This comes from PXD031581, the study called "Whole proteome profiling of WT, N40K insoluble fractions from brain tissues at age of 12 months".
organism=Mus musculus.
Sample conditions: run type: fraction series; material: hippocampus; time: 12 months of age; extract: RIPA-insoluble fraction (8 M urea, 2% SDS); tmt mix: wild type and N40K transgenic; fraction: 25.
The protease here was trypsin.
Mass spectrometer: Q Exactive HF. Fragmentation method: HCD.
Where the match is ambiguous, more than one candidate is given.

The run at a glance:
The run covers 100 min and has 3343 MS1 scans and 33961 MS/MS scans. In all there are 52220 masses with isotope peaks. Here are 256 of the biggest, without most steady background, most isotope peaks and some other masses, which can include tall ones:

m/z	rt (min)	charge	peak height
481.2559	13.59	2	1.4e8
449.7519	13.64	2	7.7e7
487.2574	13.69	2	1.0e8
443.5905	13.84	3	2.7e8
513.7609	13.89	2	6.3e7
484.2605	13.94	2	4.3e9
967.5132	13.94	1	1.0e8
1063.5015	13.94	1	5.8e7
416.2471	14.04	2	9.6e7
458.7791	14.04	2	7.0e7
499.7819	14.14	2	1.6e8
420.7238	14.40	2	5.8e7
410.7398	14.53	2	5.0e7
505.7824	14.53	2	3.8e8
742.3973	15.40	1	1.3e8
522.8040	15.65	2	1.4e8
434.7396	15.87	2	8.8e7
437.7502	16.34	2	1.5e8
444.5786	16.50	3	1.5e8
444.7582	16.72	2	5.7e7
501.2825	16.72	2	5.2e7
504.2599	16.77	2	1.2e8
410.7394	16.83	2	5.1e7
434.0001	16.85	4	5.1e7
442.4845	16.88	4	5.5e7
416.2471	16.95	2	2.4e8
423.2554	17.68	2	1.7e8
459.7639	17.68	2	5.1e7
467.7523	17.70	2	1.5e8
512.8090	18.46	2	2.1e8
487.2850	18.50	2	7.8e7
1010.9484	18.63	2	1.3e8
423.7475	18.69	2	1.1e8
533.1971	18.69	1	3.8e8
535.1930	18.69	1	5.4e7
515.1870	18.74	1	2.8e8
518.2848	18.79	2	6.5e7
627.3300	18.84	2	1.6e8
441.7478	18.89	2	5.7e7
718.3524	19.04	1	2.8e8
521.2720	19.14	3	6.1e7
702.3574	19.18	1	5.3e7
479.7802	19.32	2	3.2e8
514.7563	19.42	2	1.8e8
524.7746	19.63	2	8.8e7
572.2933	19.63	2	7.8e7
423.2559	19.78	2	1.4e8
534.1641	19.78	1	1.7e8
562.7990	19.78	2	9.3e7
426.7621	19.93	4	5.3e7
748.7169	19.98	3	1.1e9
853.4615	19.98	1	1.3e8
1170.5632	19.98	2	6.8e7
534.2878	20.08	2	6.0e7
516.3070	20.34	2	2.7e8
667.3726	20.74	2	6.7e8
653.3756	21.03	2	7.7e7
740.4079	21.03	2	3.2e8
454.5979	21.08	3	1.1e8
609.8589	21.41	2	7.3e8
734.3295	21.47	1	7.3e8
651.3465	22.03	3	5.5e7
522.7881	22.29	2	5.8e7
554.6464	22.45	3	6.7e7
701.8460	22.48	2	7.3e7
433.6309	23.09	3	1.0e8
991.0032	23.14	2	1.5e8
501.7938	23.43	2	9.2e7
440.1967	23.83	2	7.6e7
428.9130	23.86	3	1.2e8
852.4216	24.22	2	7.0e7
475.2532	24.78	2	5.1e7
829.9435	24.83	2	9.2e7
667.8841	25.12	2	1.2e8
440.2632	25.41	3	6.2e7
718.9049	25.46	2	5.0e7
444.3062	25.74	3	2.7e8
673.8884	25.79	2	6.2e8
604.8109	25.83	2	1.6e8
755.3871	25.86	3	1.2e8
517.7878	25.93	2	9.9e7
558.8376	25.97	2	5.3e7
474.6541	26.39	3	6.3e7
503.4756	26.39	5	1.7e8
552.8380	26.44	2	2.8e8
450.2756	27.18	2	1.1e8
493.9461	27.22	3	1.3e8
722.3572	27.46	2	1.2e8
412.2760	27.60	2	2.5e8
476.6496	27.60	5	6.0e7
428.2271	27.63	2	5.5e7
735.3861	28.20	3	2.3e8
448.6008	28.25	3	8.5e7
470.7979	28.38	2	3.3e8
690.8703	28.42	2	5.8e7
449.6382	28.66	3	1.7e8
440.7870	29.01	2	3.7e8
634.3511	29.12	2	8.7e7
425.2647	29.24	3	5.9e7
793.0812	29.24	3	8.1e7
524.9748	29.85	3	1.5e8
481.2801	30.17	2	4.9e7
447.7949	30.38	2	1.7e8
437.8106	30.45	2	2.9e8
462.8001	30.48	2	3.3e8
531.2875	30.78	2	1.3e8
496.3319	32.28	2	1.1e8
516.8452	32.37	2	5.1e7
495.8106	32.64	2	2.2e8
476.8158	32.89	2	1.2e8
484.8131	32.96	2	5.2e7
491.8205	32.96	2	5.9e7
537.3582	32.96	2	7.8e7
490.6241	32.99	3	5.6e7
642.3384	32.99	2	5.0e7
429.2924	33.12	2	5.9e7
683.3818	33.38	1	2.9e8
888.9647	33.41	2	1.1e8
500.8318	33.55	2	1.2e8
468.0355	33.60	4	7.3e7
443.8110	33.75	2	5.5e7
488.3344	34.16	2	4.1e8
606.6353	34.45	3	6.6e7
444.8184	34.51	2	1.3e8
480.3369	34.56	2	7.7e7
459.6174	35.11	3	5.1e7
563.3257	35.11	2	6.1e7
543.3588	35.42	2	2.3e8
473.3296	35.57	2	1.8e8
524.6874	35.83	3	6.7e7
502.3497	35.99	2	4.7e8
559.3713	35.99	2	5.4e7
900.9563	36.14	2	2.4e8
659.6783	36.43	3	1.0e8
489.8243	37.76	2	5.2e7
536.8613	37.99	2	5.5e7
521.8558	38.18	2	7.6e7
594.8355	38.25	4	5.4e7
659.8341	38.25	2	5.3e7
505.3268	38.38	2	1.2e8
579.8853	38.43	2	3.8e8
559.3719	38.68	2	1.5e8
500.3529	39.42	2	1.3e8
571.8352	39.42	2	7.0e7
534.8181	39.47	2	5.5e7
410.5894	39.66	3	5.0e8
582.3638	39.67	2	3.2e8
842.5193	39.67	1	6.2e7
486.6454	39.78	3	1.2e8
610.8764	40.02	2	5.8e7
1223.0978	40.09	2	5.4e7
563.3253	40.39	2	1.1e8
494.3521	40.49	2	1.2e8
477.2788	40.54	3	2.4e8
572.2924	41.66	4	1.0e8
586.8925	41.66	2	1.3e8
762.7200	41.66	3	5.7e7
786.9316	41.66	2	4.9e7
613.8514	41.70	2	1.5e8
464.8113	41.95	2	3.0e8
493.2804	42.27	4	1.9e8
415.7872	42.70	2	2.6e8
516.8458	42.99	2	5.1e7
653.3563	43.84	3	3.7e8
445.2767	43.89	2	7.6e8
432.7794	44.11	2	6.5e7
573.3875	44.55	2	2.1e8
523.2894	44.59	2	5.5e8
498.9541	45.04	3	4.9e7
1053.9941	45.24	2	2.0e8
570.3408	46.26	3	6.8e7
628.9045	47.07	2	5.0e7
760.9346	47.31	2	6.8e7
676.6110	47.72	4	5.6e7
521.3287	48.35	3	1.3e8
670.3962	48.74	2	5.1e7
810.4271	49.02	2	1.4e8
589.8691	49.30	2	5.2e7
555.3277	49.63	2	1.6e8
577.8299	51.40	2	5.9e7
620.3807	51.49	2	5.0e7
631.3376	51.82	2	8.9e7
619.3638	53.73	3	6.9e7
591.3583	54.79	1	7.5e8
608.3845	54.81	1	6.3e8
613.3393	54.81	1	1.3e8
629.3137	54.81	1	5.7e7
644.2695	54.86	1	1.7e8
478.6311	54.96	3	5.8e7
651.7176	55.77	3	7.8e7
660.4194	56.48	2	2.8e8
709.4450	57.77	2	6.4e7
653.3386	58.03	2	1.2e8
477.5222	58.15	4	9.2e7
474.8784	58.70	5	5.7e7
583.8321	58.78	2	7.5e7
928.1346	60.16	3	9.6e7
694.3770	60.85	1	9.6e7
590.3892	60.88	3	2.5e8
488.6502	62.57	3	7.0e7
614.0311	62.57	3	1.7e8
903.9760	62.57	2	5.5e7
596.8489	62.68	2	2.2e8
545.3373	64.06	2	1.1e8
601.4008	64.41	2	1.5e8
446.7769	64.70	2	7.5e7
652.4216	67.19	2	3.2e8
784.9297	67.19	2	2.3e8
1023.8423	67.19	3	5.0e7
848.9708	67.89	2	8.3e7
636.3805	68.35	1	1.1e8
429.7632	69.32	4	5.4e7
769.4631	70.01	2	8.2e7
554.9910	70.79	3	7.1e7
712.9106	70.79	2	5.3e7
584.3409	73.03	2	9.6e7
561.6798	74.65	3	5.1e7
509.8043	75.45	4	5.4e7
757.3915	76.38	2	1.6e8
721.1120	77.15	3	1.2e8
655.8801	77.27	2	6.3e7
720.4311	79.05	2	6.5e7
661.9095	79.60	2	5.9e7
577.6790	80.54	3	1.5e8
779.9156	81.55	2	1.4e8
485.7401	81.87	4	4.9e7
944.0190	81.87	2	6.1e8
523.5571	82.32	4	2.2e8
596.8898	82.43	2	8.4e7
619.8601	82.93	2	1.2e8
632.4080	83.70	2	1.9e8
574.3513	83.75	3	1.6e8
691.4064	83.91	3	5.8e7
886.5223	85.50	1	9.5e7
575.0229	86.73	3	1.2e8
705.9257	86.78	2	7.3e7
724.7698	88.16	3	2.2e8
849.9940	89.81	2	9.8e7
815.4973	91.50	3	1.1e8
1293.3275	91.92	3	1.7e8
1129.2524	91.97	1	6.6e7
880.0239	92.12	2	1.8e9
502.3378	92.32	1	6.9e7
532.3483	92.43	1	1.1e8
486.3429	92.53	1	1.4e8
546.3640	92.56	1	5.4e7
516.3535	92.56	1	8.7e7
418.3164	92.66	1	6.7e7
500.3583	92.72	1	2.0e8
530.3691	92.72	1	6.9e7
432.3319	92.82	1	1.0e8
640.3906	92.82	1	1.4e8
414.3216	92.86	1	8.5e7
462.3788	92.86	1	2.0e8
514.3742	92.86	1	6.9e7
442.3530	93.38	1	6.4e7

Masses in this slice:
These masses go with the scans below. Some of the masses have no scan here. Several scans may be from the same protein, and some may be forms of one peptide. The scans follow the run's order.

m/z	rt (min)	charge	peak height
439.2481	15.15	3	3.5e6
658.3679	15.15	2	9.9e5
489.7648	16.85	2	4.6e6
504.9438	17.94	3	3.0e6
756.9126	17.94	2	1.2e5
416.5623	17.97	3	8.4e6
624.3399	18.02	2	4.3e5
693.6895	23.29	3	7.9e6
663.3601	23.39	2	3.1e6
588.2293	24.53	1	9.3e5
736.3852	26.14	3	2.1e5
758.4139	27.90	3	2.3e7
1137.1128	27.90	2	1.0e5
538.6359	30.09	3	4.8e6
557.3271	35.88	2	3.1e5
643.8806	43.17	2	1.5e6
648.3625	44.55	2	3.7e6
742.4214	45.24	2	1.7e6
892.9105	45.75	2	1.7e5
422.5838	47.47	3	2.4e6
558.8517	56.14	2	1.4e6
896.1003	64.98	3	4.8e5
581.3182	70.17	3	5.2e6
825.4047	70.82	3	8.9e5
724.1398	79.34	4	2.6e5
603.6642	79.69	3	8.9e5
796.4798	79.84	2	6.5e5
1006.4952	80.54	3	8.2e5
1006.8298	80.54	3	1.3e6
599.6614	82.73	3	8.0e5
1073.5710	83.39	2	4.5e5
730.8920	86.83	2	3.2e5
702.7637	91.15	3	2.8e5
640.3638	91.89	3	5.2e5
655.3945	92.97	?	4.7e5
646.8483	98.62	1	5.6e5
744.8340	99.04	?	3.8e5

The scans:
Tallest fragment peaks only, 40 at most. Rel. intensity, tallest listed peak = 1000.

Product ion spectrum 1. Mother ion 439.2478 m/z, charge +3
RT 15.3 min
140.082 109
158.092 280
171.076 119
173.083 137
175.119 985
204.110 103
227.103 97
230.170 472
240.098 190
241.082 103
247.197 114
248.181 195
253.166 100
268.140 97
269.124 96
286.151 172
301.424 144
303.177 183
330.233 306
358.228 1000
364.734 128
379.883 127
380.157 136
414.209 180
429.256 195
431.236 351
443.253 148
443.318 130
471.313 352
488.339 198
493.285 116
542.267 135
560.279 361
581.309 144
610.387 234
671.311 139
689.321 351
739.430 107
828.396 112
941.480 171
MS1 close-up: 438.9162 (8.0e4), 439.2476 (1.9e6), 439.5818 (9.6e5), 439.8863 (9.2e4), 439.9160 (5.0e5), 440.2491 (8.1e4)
Best candidate: [TMT6plex]-QLREEQQR
Chance of being right: 0.99
Protein: Plectin (Plec, Q9QXS1)
Assigned peaks:
mz,ion
158.092,y1-NH3+
175.119,y1+
230.170,cleaved tag
286.151,y2-NH3+
303.177,y2+
330.233,a1+
358.228,b1+
414.209,y3-NH3+
431.236,y3+
443.253,b5++
443.318,a2+
471.313,b2+
542.267,y4-H2O+
560.279,y4+
610.387,b3-NH3+
671.311,y5-H2O+
689.321,y5+
739.430,b4-NH3+
828.396,y6-NH3+
941.480,y7-NH3+

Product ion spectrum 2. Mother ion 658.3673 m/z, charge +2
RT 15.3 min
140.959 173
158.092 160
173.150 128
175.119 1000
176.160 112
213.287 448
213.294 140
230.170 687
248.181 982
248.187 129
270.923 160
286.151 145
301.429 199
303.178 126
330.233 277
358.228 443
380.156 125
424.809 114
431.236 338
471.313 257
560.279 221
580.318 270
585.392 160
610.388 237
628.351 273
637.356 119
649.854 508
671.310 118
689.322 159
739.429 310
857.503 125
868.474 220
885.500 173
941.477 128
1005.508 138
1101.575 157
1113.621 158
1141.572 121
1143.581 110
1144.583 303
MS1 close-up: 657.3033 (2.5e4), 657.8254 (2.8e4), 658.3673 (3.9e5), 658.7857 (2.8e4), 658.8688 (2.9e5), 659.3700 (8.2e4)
Same neutral mass as scan 1, at another charge and at about the same time. The peaks in common include that scan's b1+, b2+, y1+, y2+, y3+, y4+ and y5+.
Best candidate: [TMT6plex]-QLREEQQR
Chance of being right: 0.99
Protein: Plectin (Plec, Q9QXS1)
Assigned peaks:
mz,ion
158.092,y1-NH3+
175.119,y1+
230.170,cleaved tag
286.151,y2-NH3+
303.178,y2+
330.233,a1+
358.228,b1+
431.236,y3+
471.313,b2+
560.279,y4+
610.388,b3-NH3+
649.854,prec-NH3++
671.310,y5-H2O+
689.322,y5+
739.429,b4-NH3+
857.503,a5+
868.474,b5-NH3+
885.500,b5+
941.477,y7-NH3+

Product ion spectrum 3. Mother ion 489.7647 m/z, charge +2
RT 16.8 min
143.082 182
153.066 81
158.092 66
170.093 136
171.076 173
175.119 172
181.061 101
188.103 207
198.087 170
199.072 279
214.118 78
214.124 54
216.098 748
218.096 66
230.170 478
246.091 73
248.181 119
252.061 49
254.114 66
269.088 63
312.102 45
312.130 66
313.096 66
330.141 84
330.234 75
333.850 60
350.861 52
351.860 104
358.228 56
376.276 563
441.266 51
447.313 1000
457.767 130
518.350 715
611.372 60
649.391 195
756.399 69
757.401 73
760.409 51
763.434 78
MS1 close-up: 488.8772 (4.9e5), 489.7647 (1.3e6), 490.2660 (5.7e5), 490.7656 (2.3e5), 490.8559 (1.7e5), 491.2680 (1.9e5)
Best candidate: NTNMAAK[TMT6plex]
Chance of being right: 0.99
Protein: Plectin (Plec, Q9QXS1)
Assigned peaks:
mz,ion
143.082,int AA
188.103,a2+
198.087,b2-H2O+
199.072,b2-NH3+
216.098,b2+
218.096,int NM-CO
230.170,cleaved tag
246.091,int NM
312.130,b3-H2O+
330.141,b3+
376.276,y1+
447.313,y2+
518.350,y3+
649.391,y4+
763.434,y5+

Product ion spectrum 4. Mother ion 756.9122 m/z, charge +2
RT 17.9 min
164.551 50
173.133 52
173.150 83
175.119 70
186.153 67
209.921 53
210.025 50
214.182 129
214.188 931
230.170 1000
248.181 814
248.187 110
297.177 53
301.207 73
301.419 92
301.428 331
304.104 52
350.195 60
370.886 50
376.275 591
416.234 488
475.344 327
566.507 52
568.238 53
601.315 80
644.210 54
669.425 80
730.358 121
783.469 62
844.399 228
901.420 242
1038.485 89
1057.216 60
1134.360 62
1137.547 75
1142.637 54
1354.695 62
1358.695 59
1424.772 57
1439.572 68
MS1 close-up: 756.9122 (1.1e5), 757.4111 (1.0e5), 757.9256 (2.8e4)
Best candidate: [TMT6plex]-AN[Deamidated]GQENGHVK[TMT6plex]
Chance of being right: 0.99
Protein: Myristoylated alanine-rich C-kinase substrate (Marcks, P26645)
Assigned peaks:
mz,ion
230.170,cleaved tag
301.207,b1+
376.275,y1+
416.234,b2+
475.344,y2+
601.315,b4+
669.425,y4+
730.358,b5+
783.469,y5+
844.399,b6+
901.420,b7+
1038.485,b8+
1137.547,b9+

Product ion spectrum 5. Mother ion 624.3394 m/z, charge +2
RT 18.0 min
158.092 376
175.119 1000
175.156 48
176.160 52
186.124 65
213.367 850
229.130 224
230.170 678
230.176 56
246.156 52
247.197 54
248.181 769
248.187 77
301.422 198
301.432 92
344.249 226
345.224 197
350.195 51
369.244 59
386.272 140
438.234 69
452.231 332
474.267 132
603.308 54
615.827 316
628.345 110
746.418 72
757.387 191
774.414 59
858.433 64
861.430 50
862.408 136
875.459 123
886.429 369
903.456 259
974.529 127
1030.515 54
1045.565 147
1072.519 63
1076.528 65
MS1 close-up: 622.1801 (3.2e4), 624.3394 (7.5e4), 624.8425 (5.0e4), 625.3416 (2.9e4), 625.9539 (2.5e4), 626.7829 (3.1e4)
Best candidate: [TMT6plex]-RMQEEVAR
Chance of being right: 0.99
Protein: Plectin (Plec, Q9QXS1)
Assigned peaks:
mz,ion
158.092,y1-NH3+
175.119,y1+
229.130,y2-NH3+
230.170,cleaved tag
246.156,y2+
345.224,y3+
386.272,b1+
452.231,b5++
474.267,y4+
603.308,y5+
615.827,prec-NH3++
628.345,b3-NH3+
746.418,a4+
757.387,b4-NH3+
774.414,b4+
862.408,y7+
875.459,a5+
886.429,b5-NH3+
903.456,b5+

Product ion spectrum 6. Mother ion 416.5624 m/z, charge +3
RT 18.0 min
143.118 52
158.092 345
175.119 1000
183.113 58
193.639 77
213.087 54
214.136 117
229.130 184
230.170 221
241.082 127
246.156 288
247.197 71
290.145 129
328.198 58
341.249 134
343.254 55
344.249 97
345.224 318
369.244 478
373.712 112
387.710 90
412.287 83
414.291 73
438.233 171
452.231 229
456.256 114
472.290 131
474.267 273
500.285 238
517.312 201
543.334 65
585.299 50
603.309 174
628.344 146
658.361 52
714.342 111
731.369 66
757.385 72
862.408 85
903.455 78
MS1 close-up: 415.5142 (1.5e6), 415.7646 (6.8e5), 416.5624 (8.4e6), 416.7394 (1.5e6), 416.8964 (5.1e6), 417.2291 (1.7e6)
The same neutral mass as scan 5, at another charge and at about the same time. Recurring here: that scan's b5+, b5++, y1+, y2+, y3+, y4+, y5+ and y7+.
Best candidate: [TMT6plex]-RMQEEVAR
Chance of being right: 0.99
Protein: Plectin (Plec, Q9QXS1)
Assigned peaks:
mz,ion
158.092,y1-NH3+
175.119,y1+
193.639,b1++
229.130,y2-NH3+
230.170,cleaved tag
246.156,y2+
328.198,y3-NH3+
345.224,y3+
387.710,b4++
452.231,b5++
456.256,y4-H2O+
474.267,y4+
500.285,b2-NH3+
517.312,b2+
585.299,y5-H2O+
603.309,y5+
628.344,b3-NH3+
714.342,y6-NH3+
731.369,y6+
757.385,b4-NH3+
862.408,y7+
903.455,b5+

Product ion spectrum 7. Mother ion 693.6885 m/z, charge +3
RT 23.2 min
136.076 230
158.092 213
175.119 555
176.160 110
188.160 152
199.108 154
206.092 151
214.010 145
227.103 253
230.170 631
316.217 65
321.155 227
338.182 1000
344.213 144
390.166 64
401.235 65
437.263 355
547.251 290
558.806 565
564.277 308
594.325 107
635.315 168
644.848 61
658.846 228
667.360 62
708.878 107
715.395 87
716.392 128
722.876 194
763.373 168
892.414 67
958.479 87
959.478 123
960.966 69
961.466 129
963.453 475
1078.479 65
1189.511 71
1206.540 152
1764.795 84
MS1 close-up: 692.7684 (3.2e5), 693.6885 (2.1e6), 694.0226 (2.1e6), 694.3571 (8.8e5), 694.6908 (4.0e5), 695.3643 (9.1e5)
Best candidate: [TMT6plex]-NGK[TMT6plex]DQDAEQAPEYR
Chance of being right: 0.99
Protein: Myelin-oligodendrocyte glycoprotein (Mog, Q61885)
Assigned peaks:
mz,ion
136.076,imm Y
158.092,y1-NH3+
175.119,y1+
199.108,int PE-CO
227.103,int PE
230.170,cleaved tag
316.217,a1+
321.155,y2-NH3+
338.182,y2+
344.213,b1+
390.166,int PEY
401.235,b2+
437.263,b4++
547.251,y4-NH3+
558.806,b6++
564.277,y4+
594.325,b7++
635.315,y5+
658.846,b8++
722.876,b9++
763.373,y6+
892.414,y7+
963.453,y8+
1078.479,y9+
1189.511,y10-NH3+
1206.540,y10+

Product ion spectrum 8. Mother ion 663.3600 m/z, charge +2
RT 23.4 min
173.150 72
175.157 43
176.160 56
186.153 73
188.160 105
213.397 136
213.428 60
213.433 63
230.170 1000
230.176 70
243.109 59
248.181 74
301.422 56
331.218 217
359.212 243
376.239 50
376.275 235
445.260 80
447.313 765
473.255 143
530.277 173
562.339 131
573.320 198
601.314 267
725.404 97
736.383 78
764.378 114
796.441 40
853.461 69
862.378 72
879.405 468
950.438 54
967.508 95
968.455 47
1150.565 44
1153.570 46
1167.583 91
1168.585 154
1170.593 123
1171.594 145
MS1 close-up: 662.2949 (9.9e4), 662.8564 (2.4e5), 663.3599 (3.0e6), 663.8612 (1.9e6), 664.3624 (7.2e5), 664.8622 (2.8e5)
Best candidate: [TMT6plex]-ENGAYDAK[TMT6plex]
Chance of being right: 0.99
Protein: COP9 signalosome complex subunit 3 (Cops3, O88543)
Assigned peaks:
mz,ion
230.170,cleaved tag
243.109,int NGA
331.218,a1+
359.212,b1+
376.275,y1+
445.260,a2+
447.313,y2+
473.255,b2+
530.277,b3+
562.339,y3+
573.320,a4+
601.314,b4+
725.404,y4+
736.383,a5+
764.378,b5+
796.441,y5+
853.461,y6+
862.378,b6-NH3+
879.405,b6+
950.438,b7+
967.508,y7+

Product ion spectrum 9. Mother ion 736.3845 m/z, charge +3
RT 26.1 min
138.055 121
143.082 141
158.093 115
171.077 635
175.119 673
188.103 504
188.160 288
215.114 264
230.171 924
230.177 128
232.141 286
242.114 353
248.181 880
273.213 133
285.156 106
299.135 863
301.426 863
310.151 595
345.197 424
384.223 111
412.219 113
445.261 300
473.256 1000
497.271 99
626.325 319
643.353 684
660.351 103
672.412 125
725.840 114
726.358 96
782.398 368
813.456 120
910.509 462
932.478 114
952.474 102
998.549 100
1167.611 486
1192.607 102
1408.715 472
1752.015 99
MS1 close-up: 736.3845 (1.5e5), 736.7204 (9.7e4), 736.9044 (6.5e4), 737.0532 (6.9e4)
Best candidate: [TMT6plex]-DGAP[Oxidation]GRP[Oxidation]GAP[Oxidation]GSPGLP[Oxidation]GQIGR
Chance of being right: 0.70
Protein: Collagen alpha-1(XVI) chain (Col16a1, Q8BLX7), if the peptide is right
Assigned peaks:
mz,ion
143.082,int P[Oxidation]G-CO
158.093,y1-NH3+
171.077,int P[Oxidation]G
175.119,y1+
215.114,y2-NH3+
230.171,cleaved tag
232.141,y2+
242.114,int GAP[Oxidation]
299.135,int P[Oxidation]GQ
345.197,b1+
412.219,int LP[Oxidation]GQ
445.261,a3+
473.256,b3+
626.325,y6-NH3+
643.353,y6+
726.358,b14++
782.398,b6-NH3+
813.456,y8+
910.509,y9+
952.474,b8-NH3+
1167.611,y12+
1408.715,y15+

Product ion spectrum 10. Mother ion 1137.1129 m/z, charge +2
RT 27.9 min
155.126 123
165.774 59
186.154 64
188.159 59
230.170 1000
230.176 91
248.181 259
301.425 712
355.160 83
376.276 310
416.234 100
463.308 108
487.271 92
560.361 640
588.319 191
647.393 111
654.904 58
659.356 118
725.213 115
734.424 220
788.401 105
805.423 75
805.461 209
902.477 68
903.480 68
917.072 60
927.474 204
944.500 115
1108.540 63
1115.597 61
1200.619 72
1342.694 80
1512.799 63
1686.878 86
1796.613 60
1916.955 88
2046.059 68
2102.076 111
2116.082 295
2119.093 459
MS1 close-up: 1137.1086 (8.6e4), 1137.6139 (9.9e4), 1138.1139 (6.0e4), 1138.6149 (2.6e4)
Best candidate: [TMT6plex]-GEATAERPGEAAVASSPSK[TMT6plex]
Chance of being right: 0.99
Protein: Myristoylated alanine-rich C-kinase substrate (Marcks, P26645)
Assigned peaks:
mz,ion
230.170,cleaved tag
355.160,int PGEA
376.276,y1+
416.234,b2+
463.308,y2+
487.271,b3+
560.361,y3+
588.319,b4+
647.393,y4+
659.356,b5+
734.424,y5+
788.401,b6+
805.461,y6+
927.474,b7-NH3+
944.500,b7+

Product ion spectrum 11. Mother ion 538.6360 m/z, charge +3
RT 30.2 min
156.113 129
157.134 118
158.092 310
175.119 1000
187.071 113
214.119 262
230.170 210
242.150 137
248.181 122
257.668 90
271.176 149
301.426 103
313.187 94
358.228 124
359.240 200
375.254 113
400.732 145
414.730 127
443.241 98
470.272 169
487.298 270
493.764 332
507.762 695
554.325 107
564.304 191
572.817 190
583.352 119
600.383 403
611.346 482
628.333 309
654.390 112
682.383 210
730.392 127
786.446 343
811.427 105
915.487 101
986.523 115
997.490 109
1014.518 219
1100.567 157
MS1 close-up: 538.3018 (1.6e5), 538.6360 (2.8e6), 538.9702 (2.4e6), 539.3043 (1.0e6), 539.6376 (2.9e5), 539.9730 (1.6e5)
Best candidate: [TMT6plex]-QRGGAEGELQALR
Chance of being right: 0.99
Protein: Plectin (Plec, Q9QXS1)
Assigned peaks:
mz,ion
158.092,y1-NH3+
175.119,y1+
187.071,int EG
230.170,cleaved tag
242.150,int LQ
257.668,b2++
271.176,y2-NH3+
313.187,int LQA
358.228,b1+
359.240,y3+
414.730,b6++
443.241,b7++
470.272,y4-NH3+
487.298,y4+
493.764,y9++
507.762,b8++
554.325,b3-NH3+
564.304,b9++
583.352,y5-NH3+
600.383,y5+
611.346,b4-NH3+
628.333,b10++
682.383,b5-NH3+
786.446,y7+
811.427,b6-NH3+
915.487,y8+
986.523,y9+
997.490,b8-NH3+
1014.518,b8+
1100.567,y11+

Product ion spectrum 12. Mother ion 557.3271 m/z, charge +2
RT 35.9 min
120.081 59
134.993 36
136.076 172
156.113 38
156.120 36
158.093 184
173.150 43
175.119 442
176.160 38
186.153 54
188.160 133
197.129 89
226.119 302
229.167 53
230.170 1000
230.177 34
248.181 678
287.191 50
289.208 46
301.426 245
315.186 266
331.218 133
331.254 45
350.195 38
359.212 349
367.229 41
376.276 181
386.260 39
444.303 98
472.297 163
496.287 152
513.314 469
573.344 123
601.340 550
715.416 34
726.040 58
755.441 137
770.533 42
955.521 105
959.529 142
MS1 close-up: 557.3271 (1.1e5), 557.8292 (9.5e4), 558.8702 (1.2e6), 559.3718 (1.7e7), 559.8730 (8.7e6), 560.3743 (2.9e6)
Best candidate: [TMT6plex]-ELEPQLR
Chance of being right: 0.80
Protein: Alpha-ketoglutarate-dependent dioxygenase alkB homolog 7, mitochondrial (Alkbh7, Q9D6Z0), if the peptide is right
Assigned peaks:
mz,ion
158.093,y1-NH3+
175.119,y1+
226.119,int PQ
230.170,cleaved tag
331.218,a1+
359.212,b1+
444.303,a2+
472.297,b2+
496.287,y4-NH3+
513.314,y4+
573.344,a3+
601.340,b3+
755.441,y6+

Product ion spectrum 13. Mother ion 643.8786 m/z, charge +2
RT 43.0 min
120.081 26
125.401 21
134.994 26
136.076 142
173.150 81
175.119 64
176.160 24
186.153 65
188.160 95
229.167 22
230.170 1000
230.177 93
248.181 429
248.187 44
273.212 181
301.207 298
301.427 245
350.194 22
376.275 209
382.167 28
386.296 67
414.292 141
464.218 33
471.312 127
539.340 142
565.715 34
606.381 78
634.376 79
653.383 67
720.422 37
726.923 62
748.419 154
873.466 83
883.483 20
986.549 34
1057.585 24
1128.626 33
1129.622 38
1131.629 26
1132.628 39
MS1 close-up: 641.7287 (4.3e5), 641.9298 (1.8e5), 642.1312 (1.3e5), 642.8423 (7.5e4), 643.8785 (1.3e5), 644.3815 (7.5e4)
Best candidate: [TMT6plex]-ALGYNYK[TMT6plex]
Chance of being right: 0.99
Protein: Rab GTPase-binding effector protein 1 (Rabep1, O35551)
Assigned peaks:
mz,ion
136.076,imm Y
230.170,cleaved tag
273.212,a1+
301.207,b1+
376.275,y1+
386.296,a2+
414.292,b2+
471.312,b3+
539.340,y2+
606.381,a4+
634.376,b4+
653.383,y3+
720.422,a5+
748.419,b5+
873.466,y5+
986.549,y6+

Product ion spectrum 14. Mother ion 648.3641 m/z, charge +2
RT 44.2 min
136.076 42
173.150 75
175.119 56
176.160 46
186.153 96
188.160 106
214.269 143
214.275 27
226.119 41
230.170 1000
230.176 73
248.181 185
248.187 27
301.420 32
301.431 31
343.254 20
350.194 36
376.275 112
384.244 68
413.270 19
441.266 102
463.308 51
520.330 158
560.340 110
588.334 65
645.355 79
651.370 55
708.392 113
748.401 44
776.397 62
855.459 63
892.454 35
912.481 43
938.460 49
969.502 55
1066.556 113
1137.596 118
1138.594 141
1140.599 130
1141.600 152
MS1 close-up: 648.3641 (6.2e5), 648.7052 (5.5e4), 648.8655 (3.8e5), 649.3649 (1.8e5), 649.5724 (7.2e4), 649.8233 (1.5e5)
Best candidate: [TMT6plex]-PGGFGMGSK[TMT6plex]
Chance of being right: 0.99
Protein: Auxilin (Dnajc6, Q80TZ3)
Assigned peaks:
mz,ion
230.170,cleaved tag
376.275,y1+
384.244,b2+
413.270,a3+
441.266,b3+
463.308,y2+
520.330,y3+
560.340,a4+
588.334,b4+
645.355,b5+
651.370,y4+
708.392,y5+
748.401,a6+
776.397,b6+
855.459,y6+
912.481,y7+
969.502,y8+

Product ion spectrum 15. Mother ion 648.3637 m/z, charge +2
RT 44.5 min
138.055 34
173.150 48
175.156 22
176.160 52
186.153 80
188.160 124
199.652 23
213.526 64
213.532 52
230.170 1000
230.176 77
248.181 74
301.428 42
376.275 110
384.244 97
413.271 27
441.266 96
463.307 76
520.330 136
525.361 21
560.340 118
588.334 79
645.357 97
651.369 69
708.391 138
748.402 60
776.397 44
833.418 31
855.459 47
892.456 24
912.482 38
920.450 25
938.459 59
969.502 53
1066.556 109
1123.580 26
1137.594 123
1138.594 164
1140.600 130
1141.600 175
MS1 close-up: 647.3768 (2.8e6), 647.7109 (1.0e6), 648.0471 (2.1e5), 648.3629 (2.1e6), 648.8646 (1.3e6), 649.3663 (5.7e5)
Same precursor as scan 14 and at about the same time. Shared peaks include scan 14's y1+, y2+, y3+, y4+, y5+, y6+, y7+ and y8+.
Best candidate: [TMT6plex]-PGGFGMGSK[TMT6plex]
Chance of being right: 0.99
Protein: Auxilin (Dnajc6, Q80TZ3)
Assigned peaks:
mz,ion
230.170,cleaved tag
376.275,y1+
384.244,b2+
413.271,a3+
441.266,b3+
463.307,y2+
520.330,y3+
560.340,a4+
588.334,b4+
645.357,b5+
651.369,y4+
708.391,y5+
748.402,a6+
776.397,b6+
833.418,b7+
855.459,y6+
892.456,a8+
912.482,y7+
920.450,b8+
969.502,y8+

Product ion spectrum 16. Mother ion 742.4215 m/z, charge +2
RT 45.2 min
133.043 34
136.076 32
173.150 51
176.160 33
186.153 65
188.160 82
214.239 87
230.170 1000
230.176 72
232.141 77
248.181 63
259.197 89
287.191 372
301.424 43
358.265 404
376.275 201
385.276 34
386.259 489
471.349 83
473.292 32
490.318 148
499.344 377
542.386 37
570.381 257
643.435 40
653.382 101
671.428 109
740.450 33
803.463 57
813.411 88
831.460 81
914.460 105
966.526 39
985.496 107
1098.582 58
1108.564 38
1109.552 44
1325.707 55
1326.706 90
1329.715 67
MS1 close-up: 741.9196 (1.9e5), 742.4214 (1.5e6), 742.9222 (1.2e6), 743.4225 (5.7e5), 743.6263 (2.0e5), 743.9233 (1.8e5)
Best candidate: [TMT6plex]-GVLATC[Carbamidomethyl]YNK[TMT6plex]
Chance of being right: 0.99
Protein: EARP and GARP complex-interacting protein 1 (Eipr1, Q8K0G5)
Assigned peaks:
mz,ion
133.043,imm C(cam)
136.076,imm Y
230.170,cleaved tag
259.197,a1+
287.191,b1+
358.265,a2+
376.275,y1+
386.259,b2+
471.349,a3+
473.292,y2-NH3+
490.318,y2+
499.344,b3+
542.386,a4+
570.381,b4+
643.435,a5+
653.382,y3+
671.428,b5+
803.463,a6+
813.411,y4+
831.460,b6+
914.460,y5+
985.496,y6+
1098.582,y7+
1108.564,b8+

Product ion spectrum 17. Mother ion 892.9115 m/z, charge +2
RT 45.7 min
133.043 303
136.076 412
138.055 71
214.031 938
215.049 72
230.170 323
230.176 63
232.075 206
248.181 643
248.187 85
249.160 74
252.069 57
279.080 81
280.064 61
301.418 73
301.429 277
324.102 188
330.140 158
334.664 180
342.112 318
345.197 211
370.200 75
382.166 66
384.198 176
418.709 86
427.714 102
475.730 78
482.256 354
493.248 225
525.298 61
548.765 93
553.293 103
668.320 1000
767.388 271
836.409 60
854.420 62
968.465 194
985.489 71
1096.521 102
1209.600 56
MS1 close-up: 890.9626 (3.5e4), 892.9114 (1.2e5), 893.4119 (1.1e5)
Best candidate: [TMT6plex]-DHADVSNQLYAC[Carbamidomethyl]Y
Chance of being right: 0.99
Protein: V-type proton ATPase subunit B, brain isoform (Atp6v1b2, P62814)
Assigned peaks:
mz,ion
133.043,imm C(cam)
136.076,imm Y
230.170,cleaved tag
232.075,int AC[Carbamidomethyl]
324.102,y2-H2O+
330.140,int SNQ
342.112,y2+
345.197,b1+
418.709,b6-H2O++
427.714,b6++
475.730,b7-H2O++
482.256,b2+
525.298,a3+
548.765,b8++
553.293,b3+
668.320,b4+
767.388,b5+
836.409,b6-H2O+
854.420,b6+
968.465,b7+
1096.521,b8+
1209.600,b9+

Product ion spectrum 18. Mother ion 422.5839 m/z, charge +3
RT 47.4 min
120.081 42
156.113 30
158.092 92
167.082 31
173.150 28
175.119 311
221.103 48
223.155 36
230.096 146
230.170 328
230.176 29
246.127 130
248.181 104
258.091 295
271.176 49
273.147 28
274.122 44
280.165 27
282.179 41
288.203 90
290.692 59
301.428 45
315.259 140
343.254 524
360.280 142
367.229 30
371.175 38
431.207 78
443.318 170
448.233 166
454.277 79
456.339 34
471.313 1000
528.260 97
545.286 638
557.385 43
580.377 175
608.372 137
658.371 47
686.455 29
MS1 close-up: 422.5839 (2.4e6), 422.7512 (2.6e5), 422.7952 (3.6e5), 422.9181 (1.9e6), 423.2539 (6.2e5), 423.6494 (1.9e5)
Best candidate: [TMT6plex]-LQHLPC[Carbamidomethyl]LR
Chance of being right: 0.99
Protein: Microtubule-associated protein 1S (Map1s, Q8C052)
Assigned peaks:
mz,ion
158.092,y1-NH3+
175.119,y1+
230.096,int PC[Carbamidomethyl]-CO
230.170,cleaved tag
246.127,int C[Carbamidomethyl]L-CO
258.091,int PC[Carbamidomethyl]
271.176,y2-NH3+
273.147,y4++
274.122,int C[Carbamidomethyl]L
288.203,y2+
315.259,a1+
343.254,b1+
371.175,int LPC[Carbamidomethyl]
431.207,y3-NH3+
443.318,a2+
448.233,y3+
471.313,b2+
528.260,y4-NH3+
545.286,y4+
580.377,a3+
608.372,b3+
658.371,y5+

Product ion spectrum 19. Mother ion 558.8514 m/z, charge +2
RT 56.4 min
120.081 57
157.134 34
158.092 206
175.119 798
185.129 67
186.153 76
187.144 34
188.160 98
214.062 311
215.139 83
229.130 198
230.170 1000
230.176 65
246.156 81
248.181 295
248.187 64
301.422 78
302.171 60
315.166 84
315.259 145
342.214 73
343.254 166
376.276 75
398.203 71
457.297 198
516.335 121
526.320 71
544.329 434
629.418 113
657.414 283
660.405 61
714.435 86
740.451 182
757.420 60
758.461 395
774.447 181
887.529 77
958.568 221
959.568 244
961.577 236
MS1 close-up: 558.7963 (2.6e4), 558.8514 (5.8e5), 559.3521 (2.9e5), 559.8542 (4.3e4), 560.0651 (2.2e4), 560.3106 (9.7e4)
Best candidate: [TMT6plex]-LNSLTLAR
Chance of being right: 0.99
Protein: Leucine-rich repeat protein SHOC-2 (Shoc2, O88520)
Assigned peaks:
mz,ion
157.134,int LA-CO
158.092,y1-NH3+
175.119,y1+
185.129,int LA
187.144,int LT-CO
215.139,int LT
229.130,y2-NH3+
230.170,cleaved tag
246.156,y2+
302.171,int SLT
315.166,int NSL
315.259,a1+
342.214,y3-NH3+
343.254,b1+
457.297,b2+
516.335,a3+
526.320,b3-H2O+
544.329,b3+
629.418,a4+
657.414,b4+
660.405,y6+
740.451,b5-H2O+
757.420,y7-NH3+
758.461,b5+
774.447,y7+

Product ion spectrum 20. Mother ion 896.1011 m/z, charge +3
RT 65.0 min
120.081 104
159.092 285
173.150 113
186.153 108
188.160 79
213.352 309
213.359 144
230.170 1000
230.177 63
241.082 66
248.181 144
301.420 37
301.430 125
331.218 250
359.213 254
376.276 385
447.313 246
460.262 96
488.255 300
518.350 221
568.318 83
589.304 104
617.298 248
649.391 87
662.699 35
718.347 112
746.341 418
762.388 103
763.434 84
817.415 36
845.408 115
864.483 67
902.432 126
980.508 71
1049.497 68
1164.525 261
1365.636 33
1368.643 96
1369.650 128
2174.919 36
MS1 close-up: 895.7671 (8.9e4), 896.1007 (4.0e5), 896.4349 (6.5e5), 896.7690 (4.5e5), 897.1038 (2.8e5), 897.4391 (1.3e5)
Relative to scan 3, this peptide measures about 1707.77 Da heavier. Recurring here: scan 3's y1+, y2+, y3+, y4+ and y5+.
Best candidate: [TMT6plex]-EEEEVGFDWSDRNTNMAAK[TMT6plex]
Chance of being right: 0.99
Protein: Plectin (Plec, Q9QXS1)
Assigned peaks:
mz,ion
120.081,imm F
159.092,imm W
230.170,cleaved tag
331.218,a1+
359.213,b1+
376.276,y1+
447.313,y2+
460.262,a2+
488.255,b2+
518.350,y3+
589.304,a3+
617.298,b3+
649.391,y4+
718.347,a4+
746.341,b4+
763.434,y5+
817.415,a5+
845.408,b5+
864.483,y6+
902.432,b6+
1049.497,b7+
1164.525,b8+

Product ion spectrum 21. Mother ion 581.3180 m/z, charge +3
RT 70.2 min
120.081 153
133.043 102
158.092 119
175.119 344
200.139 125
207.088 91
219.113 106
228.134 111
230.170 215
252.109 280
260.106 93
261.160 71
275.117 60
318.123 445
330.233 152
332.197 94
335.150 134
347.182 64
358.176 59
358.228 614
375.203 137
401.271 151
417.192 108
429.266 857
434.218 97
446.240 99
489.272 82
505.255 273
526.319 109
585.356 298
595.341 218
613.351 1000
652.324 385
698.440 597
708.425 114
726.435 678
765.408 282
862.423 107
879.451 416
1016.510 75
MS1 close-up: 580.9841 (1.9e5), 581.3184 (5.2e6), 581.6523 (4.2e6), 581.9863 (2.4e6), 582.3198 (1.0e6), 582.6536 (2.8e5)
Best candidate: [TMT6plex]-QAPSLHNLFAVC[Carbamidomethyl]R
Chance of being right: 0.99
Protein: Auxilin (Dnajc6, Q80TZ3)
Assigned peaks:
mz,ion
120.081,imm F
133.043,imm C(cam)
158.092,y1-NH3+
175.119,y1+
200.139,int NL-CO
219.113,int FA
228.134,int NL
230.170,cleaved tag
252.109,int HN
260.106,int VC[Carbamidomethyl]
261.160,int LF
318.123,y2-NH3+
330.233,a1+
332.197,int LFA
335.150,y2+
358.228,b1+
375.203,int NLF
401.271,a2+
417.192,y3-NH3+
429.266,b2+
434.218,y3+
446.240,int NLFA
489.272,b7++
505.255,y4+
526.319,b3+
585.356,a4+
595.341,b4-H2O+
613.351,b4+
652.324,y5+
698.440,a5+
708.425,b5-H2O+
726.435,b5+
765.408,y6+
862.423,y7-NH3+
879.451,y7+
1016.510,y8+

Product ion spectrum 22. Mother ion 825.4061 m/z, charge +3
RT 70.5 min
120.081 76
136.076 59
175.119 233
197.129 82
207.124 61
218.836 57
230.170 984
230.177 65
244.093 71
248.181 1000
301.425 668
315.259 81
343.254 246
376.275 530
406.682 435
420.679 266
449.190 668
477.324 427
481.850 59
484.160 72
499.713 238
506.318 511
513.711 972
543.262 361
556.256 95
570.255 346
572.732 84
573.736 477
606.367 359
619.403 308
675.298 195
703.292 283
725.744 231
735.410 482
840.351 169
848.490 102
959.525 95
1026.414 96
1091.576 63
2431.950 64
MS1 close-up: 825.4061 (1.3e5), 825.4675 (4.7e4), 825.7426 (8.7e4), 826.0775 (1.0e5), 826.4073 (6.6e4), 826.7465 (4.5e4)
Best candidate: [TMT6plex]-Q[Ammonia-loss]SDC[Carbamidomethyl]HGEIIMDQLEETK[TMT6plex]
Chance of being right: 0.70
Protein: CD59A glycoprotein (Cd59a, O55186), if the peptide is right
Assigned peaks:
mz,ion
230.170,cleaved tag
244.093,int DQ
376.275,y1+
420.679,b5++
449.190,b6++
477.324,y2+
484.160,int C[Carbamidomethyl]HGE
513.711,b7++
543.262,b3+
570.255,b8++
606.367,y3+
675.298,a4+
703.292,b4+
735.410,y4+
840.351,b5+
848.490,y5+
959.525,y6-NH3+
1026.414,b7+
1091.576,y7+

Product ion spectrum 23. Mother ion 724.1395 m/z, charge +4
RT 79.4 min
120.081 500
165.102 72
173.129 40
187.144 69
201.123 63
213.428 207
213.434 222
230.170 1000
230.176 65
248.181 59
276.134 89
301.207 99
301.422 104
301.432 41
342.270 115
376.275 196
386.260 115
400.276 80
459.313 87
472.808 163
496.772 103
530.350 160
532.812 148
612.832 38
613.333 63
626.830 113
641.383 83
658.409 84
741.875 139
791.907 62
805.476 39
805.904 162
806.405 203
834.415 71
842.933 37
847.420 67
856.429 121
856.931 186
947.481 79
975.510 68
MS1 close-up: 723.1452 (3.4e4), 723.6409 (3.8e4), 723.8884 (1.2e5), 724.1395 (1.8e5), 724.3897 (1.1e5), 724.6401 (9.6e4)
Best candidate: [TMT6plex]-AVTGYRDPYTEQTISLFQAM[Oxidation]K[TMT6plex]
Chance of being right: 0.90
Protein: Plectin (Plec, Q9QXS1)
Assigned peaks:
mz,ion
120.081,imm F
230.170,cleaved tag
301.207,b1+
376.275,y1+
400.276,b2+
459.313,y2-CH4SO+
496.772,b7++
530.350,y3-CH4SO+
626.830,b9++
658.409,y4-CH4SO+
741.875,b11++
805.476,y5-CH4SO+
805.904,b12++
806.405,b12++ isotope
847.420,b13-H2O++
856.429,b13++
856.931,b13++ isotope
947.481,b15-H2O++
975.510,b7-NH3+

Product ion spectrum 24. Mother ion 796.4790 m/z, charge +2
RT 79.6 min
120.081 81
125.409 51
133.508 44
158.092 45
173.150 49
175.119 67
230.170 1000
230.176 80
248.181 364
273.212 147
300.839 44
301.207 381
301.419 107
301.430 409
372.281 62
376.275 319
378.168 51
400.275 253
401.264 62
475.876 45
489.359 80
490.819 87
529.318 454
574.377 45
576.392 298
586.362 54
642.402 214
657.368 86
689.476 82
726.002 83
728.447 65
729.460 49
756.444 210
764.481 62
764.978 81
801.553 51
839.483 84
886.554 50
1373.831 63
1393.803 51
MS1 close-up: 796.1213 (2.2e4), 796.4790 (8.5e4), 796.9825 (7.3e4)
Best candidate: [TMT6plex]-AVELNM[Oxidation]ISLK[TMT6plex]
Chance of being right: 0.99
Protein: Phosphoserine aminotransferase (Psat1, Q99K85)
Assigned peaks:
mz,ion
230.170,cleaved tag
273.212,a1+
301.207,b1+
372.281,a2+
376.275,y1+
400.275,b2+
489.359,y2+
529.318,b3+
576.392,y3+
642.402,b4+
689.476,y4+
728.447,a5+
756.444,b5+
764.481,prec-CH4SO++
764.978,prec-CH4SO++ isotope
839.483,b6-CH4SO+
886.554,y6-CH4SO+

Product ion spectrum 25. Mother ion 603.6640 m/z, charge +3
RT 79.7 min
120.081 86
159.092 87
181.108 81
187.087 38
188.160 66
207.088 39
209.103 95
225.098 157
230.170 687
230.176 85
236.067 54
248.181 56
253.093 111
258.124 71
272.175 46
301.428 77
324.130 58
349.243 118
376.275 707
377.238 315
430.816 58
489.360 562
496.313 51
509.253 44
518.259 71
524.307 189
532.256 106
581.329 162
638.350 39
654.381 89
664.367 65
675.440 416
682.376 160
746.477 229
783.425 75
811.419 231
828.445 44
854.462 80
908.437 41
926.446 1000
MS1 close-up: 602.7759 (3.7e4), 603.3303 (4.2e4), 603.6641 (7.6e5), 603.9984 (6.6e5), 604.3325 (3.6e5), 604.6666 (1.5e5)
Best candidate: [TMT6plex]-FFGTEDHAWIK[TMT6plex]
Chance of being right: 0.99
Protein: Cytokine-like nuclear factor N-PAC (Glyr1, Q922P9)
Assigned peaks:
mz,ion
120.081,imm F
159.092,imm W
181.108,int HA-CO
209.103,int HA
225.098,int DH-CO
230.170,cleaved tag
253.093,int DH
258.124,int AW
324.130,int DHA
349.243,a1+
376.275,y1+
377.238,b1+
489.360,y2+
496.313,a2+
524.307,b2+
532.256,b7++
581.329,b3+
654.381,a4+
664.367,b4-H2O+
675.440,y3+
682.376,b4+
746.477,y4+
783.425,a5+
811.419,b5+
908.437,b6-H2O+
926.446,b6+

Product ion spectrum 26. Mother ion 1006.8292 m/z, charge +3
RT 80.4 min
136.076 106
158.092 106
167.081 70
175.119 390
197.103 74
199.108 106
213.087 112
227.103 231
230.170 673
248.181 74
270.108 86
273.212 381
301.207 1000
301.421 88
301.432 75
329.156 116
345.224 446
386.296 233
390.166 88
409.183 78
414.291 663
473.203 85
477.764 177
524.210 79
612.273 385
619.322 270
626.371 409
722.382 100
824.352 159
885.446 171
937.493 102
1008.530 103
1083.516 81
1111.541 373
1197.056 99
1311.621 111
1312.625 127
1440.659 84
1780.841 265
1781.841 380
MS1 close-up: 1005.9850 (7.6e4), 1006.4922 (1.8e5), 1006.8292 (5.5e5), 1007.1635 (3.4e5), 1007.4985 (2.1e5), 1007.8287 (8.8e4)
Best candidate: [TMT6plex]-ALPN[Deamidated]GRDAPDGPSVEAEPEYTFEGLR selected as M+1
Chance of being right: 0.90
Protein: Plectin (Plec, Q9QXS1)
Assigned peaks:
mz,ion
136.076,imm Y
158.092,y1-NH3+
175.119,y1+
199.108,int EP-CO
213.087,int PN[Deamidated]
227.103,int EP
230.170,cleaved tag
270.108,int PN[Deamidated]G
273.212,a1+
301.207,b1+
329.156,int N[Deamidated]GR
345.224,y3+
386.296,a2+
390.166,int PEY
414.291,b2+
477.764,b7++
612.273,int PN[Deamidated]GRDA
619.322,b10++
626.371,b4+
722.382,y6+
885.446,y7+
937.493,b7-NH3+
1008.530,b8-NH3+
1111.541,y9+
1311.621,y11+
1312.625,y11+ isotope
1440.659,y12+
1780.841,y16+
1781.841,y16+ isotope

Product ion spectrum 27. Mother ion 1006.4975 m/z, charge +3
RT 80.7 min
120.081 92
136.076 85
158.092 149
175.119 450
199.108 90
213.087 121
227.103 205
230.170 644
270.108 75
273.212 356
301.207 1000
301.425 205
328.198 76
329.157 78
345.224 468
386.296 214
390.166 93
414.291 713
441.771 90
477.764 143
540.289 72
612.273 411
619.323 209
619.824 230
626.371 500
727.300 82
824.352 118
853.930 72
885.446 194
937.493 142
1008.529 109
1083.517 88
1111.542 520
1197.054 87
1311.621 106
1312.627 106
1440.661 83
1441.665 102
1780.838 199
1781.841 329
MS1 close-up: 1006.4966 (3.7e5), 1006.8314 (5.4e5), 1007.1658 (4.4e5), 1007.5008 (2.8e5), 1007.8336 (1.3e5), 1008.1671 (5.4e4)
Best candidate: [TMT6plex]-ALPN[Deamidated]GRDAPDGPSVEAEPEYTFEGLR
Chance of being right: 0.90
Protein: Plectin (Plec, Q9QXS1)
Assigned peaks:
mz,ion
120.081,imm F
136.076,imm Y
158.092,y1-NH3+
175.119,y1+
199.108,int EP-CO
213.087,int PN[Deamidated]
227.103,int EP
230.170,cleaved tag
270.108,int PN[Deamidated]G
273.212,a1+
301.207,b1+
328.198,y3-NH3+
329.157,int N[Deamidated]GR
345.224,y3+
386.296,a2+
390.166,int PEY
414.291,b2+
477.764,b7++
612.273,int PN[Deamidated]GRDA
619.323,b10++
619.824,b10++ isotope
626.371,b4+
853.930,b15++
885.446,y7+
937.493,b7-NH3+
1008.529,b8-NH3+
1111.542,y9+
1311.621,y11+
1312.627,y11+ isotope
1440.661,y12+
1441.665,y12+ isotope
1780.838,y16+
1781.841,y16+ isotope

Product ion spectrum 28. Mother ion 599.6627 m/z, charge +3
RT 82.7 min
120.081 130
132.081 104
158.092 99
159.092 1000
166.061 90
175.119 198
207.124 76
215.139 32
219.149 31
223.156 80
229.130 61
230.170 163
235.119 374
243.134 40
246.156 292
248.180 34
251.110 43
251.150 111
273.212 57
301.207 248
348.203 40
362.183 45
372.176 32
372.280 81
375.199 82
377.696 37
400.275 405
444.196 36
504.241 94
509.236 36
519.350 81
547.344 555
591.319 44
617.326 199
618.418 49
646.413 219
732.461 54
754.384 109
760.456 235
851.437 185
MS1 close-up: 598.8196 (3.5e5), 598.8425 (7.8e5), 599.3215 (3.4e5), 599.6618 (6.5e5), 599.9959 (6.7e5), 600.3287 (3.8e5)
Best candidate: [TMT6plex]-AVFVNWPHLEEAR
Chance of being right: 0.99
Protein: 5'-3' exoribonuclease 1 (Xrn1, P97789)
Assigned peaks:
mz,ion
120.081,imm F
158.092,y1-NH3+
159.092,imm W
175.119,y1+
207.124,int PH-CO
215.139,int LE-CO
223.156,int HL-CO
229.130,y2-NH3+
230.170,cleaved tag
235.119,int PH
243.134,int LE
246.156,y2+
251.150,int HL
273.212,a1+
301.207,b1+
348.203,int PHL
372.176,int LEE
372.280,a2+
375.199,y3+
377.696,y6++
400.275,b2+
504.241,y4+
509.236,int HLEE
519.350,a3+
547.344,b3+
617.326,y5+
618.418,a4+
646.413,b4+
732.461,a5+
754.384,y6+
760.456,b5+
851.437,y7+

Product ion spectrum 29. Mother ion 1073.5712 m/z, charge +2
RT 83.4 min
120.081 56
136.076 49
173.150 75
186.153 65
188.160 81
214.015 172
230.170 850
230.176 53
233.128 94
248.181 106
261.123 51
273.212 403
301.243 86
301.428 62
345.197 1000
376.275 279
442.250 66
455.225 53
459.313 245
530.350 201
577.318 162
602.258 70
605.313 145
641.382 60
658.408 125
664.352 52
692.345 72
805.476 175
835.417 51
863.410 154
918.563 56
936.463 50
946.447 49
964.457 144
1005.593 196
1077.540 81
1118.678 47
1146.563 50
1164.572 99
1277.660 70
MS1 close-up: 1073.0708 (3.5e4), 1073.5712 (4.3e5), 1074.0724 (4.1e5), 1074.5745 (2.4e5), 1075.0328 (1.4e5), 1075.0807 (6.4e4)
Best candidate: [TMT6plex]-DPYSGNTISLFQAM[Oxidation]K[TMT6plex]
Chance of being right: 0.99
Protein: Plectin (Plec, Q9QXS1)
Assigned peaks:
mz,ion
120.081,imm F
136.076,imm Y
230.170,cleaved tag
233.128,int PY-CO
261.123,int PY
345.197,b1+
376.275,y1+
442.250,b2+
459.313,y2-CH4SO+
530.350,y3-CH4SO+
577.318,a3+
605.313,b3+
658.408,y4-CH4SO+
664.352,a4+
692.345,b4+
805.476,y5-CH4SO+
835.417,a6+
863.410,b6+
918.563,y6-CH4SO+
936.463,a7+
946.447,b7-H2O+
964.457,b7+
1005.593,y7-CH4SO+
1077.540,b8+
1118.678,y8-CH4SO+
1146.563,b9-H2O+
1164.572,b9+
1277.660,b10+

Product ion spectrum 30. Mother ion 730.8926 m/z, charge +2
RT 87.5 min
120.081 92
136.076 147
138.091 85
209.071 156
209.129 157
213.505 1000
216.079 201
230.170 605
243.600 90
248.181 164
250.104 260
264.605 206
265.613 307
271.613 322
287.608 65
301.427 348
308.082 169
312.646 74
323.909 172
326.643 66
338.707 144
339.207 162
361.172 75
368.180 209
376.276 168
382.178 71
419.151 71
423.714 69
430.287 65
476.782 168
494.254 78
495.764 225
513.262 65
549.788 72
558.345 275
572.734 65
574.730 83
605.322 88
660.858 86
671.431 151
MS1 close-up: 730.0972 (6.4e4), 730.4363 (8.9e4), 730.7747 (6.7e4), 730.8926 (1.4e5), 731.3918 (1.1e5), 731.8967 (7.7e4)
Best candidate: no confident match

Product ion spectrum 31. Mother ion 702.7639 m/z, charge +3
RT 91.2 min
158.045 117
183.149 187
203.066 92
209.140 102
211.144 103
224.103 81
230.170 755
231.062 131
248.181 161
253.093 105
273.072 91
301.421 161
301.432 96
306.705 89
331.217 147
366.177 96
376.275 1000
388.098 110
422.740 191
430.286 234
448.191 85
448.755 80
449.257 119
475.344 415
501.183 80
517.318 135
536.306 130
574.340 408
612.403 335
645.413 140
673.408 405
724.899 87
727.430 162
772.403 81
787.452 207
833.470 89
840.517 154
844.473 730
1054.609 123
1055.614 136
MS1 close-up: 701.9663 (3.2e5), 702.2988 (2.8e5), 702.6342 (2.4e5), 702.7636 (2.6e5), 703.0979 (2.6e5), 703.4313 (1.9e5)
Best candidate: [TMT6plex]-TVSGVNGPLVILDHVK[TMT6plex]
Chance of being right: 0.99
Protein: V-type proton ATPase subunit B, brain isoform (Atp6v1b2, P62814)
Assigned peaks:
mz,ion
183.149,int PL-CO
211.144,int PL
230.170,cleaved tag
253.093,int DH
306.705,y3++
331.217,b1+
366.177,int LDH
376.275,y1+
430.286,b2+
475.344,y2+
517.318,b3+
574.340,b4+
612.403,y3+
645.413,a5+
673.408,b5+
727.430,y4+
787.452,b6+
840.517,y5+
844.473,b7+
1054.609,b9+
1055.614,b9+ isotope

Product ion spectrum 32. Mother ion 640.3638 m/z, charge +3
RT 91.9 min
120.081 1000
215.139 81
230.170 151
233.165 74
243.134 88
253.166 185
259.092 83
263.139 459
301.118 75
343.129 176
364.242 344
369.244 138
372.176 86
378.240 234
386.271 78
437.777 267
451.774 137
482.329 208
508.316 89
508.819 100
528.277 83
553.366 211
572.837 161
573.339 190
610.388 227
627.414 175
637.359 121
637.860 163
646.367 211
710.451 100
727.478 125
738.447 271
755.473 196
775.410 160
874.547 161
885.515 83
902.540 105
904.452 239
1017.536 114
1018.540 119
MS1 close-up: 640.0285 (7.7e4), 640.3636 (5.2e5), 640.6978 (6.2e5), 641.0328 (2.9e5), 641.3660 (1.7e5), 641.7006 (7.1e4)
Best candidate: [TMT6plex]-RLAGQFLEELRNPF
Chance of being right: 0.99
Protein: Myelin-oligodendrocyte glycoprotein (Mog, Q61885)
Assigned peaks:
mz,ion
120.081,imm F
215.139,int LE-CO
230.170,cleaved tag
243.134,int LE
259.092,int EE
263.139,y2+
372.176,int LEE
378.240,b5++
386.271,b1+
451.774,b6++
482.329,b2-NH3+
508.316,b7++
508.819,b7++ isotope
528.277,int EELR
553.366,b3-NH3+
572.837,b8++
573.339,b8++ isotope
610.388,b4-NH3+
627.414,b4+
637.359,b9++
637.860,b9++ isotope
646.367,y5+
727.478,a5+
738.447,b5-NH3+
755.473,b5+
775.410,y6+
874.547,a6+
885.515,b6-NH3+
902.540,b6+
904.452,y7+
1017.536,y8+
1018.540,y8+ isotope

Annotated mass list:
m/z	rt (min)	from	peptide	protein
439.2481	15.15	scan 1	[TMT6plex]-QLREEQQR	Plec
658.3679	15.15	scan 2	[TMT6plex]-QLREEQQR	Plec
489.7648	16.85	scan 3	NTNMAAK[TMT6plex]	Plec
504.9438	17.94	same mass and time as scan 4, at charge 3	[TMT6plex]-AN[Deamidated]GQENGHVK[TMT6plex]	Marcks
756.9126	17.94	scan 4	[TMT6plex]-AN[Deamidated]GQENGHVK[TMT6plex]	Marcks
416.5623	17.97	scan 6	[TMT6plex]-RMQEEVAR	Plec
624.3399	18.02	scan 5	[TMT6plex]-RMQEEVAR	Plec
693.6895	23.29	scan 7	[TMT6plex]-NGK[TMT6plex]DQDAEQAPEYR	Mog
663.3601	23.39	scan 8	[TMT6plex]-ENGAYDAK[TMT6plex]	Cops3
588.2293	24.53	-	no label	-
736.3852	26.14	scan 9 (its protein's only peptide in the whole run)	[TMT6plex]-DGAP[Oxidation]GRP[Oxidation]GAP[Oxidation]GSPGLP[Oxidation]GQIGR (uncertain)	Col16a1, if the peptide is right (rests on one peptide)
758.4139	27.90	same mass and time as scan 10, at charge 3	[TMT6plex]-GEATAERPGEAAVASSPSK[TMT6plex]	Marcks
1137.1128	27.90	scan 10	[TMT6plex]-GEATAERPGEAAVASSPSK[TMT6plex]	Marcks
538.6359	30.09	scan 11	[TMT6plex]-QRGGAEGELQALR	Plec
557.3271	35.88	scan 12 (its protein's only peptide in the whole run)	[TMT6plex]-ELEPQLR (uncertain)	Alkbh7, if the peptide is right (rests on one peptide)
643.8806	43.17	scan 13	[TMT6plex]-ALGYNYK[TMT6plex]	Rabep1
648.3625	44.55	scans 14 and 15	[TMT6plex]-PGGFGMGSK[TMT6plex]	Dnajc6
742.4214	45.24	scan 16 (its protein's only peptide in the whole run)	[TMT6plex]-GVLATC[Carbamidomethyl]YNK[TMT6plex]	Eipr1 (rests on one peptide)
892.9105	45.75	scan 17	[TMT6plex]-DHADVSNQLYAC[Carbamidomethyl]Y	Atp6v1b2
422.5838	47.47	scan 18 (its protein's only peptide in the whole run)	[TMT6plex]-LQHLPC[Carbamidomethyl]LR	Map1s (rests on one peptide)
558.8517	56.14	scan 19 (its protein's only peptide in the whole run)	[TMT6plex]-LNSLTLAR	Shoc2 (rests on one peptide)
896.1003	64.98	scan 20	[TMT6plex]-EEEEVGFDWSDRNTNMAAK[TMT6plex]	Plec
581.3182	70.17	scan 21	[TMT6plex]-QAPSLHNLFAVC[Carbamidomethyl]R	Dnajc6
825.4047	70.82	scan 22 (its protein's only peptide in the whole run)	[TMT6plex]-Q[Ammonia-loss]SDC[Carbamidomethyl]HGEIIMDQLEETK[TMT6plex] (uncertain)	Cd59a, if the peptide is right (rests on one peptide)
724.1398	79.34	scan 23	[TMT6plex]-AVTGYRDPYTEQTISLFQAM[Oxidation]K[TMT6plex]	Plec
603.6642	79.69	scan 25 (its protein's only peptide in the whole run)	[TMT6plex]-FFGTEDHAWIK[TMT6plex]	Glyr1 (rests on one peptide)
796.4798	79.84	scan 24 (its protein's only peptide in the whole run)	[TMT6plex]-AVELNM[Oxidation]ISLK[TMT6plex]	Psat1 (rests on one peptide)
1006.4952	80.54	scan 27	[TMT6plex]-ALPN[Deamidated]GRDAPDGPSVEAEPEYTFEGLR	Plec
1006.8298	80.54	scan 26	[TMT6plex]-ALPN[Deamidated]GRDAPDGPSVEAEPEYTFEGLR selected as M+1	Plec
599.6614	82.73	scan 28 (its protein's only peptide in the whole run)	[TMT6plex]-AVFVNWPHLEEAR	Xrn1 (rests on one peptide)
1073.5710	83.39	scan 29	[TMT6plex]-DPYSGNTISLFQAM[Oxidation]K[TMT6plex]	Plec
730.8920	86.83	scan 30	no label	-
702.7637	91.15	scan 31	[TMT6plex]-TVSGVNGPLVILDHVK[TMT6plex]	Atp6v1b2
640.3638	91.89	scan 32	[TMT6plex]-RLAGQFLEELRNPF	Mog
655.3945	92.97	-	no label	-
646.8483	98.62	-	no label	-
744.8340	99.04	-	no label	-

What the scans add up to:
- Scans 1, 2, 3, 5, 6, 11, 20, 23, 26, 27 and 29: 8 peptides of Plectin (Plec, Q9QXS1). These scans cover residues 781-799, 1541-1548, 1612-1624, 2674-2681, 2769-2794, 3582-3596 and 3911-3931 of its 4691 residues.
- Scans 4 and 10: 2 peptides of Myristoylated alanine-rich C-kinase substrate (Marcks, P26645). These scans cover residues 12-40 of its 309 residues.
- Scans 7 and 32: 2 peptides of Myelin-oligodendrocyte glycoprotein (Mog, Q61885). These scans cover residues 81-94 and 233-246 of its 246 residues.
- Scans 14, 15 and 21: 2 peptides of Auxilin (Dnajc6, Q80TZ3). These scans cover residues 159-171 and 670-678 of its 938 residues.
- Scans 17 and 31: 2 peptides of V-type proton ATPase subunit B, brain isoform (Atp6v1b2, P62814). These scans cover residues 49-64 and 414-426 of its 511 residues.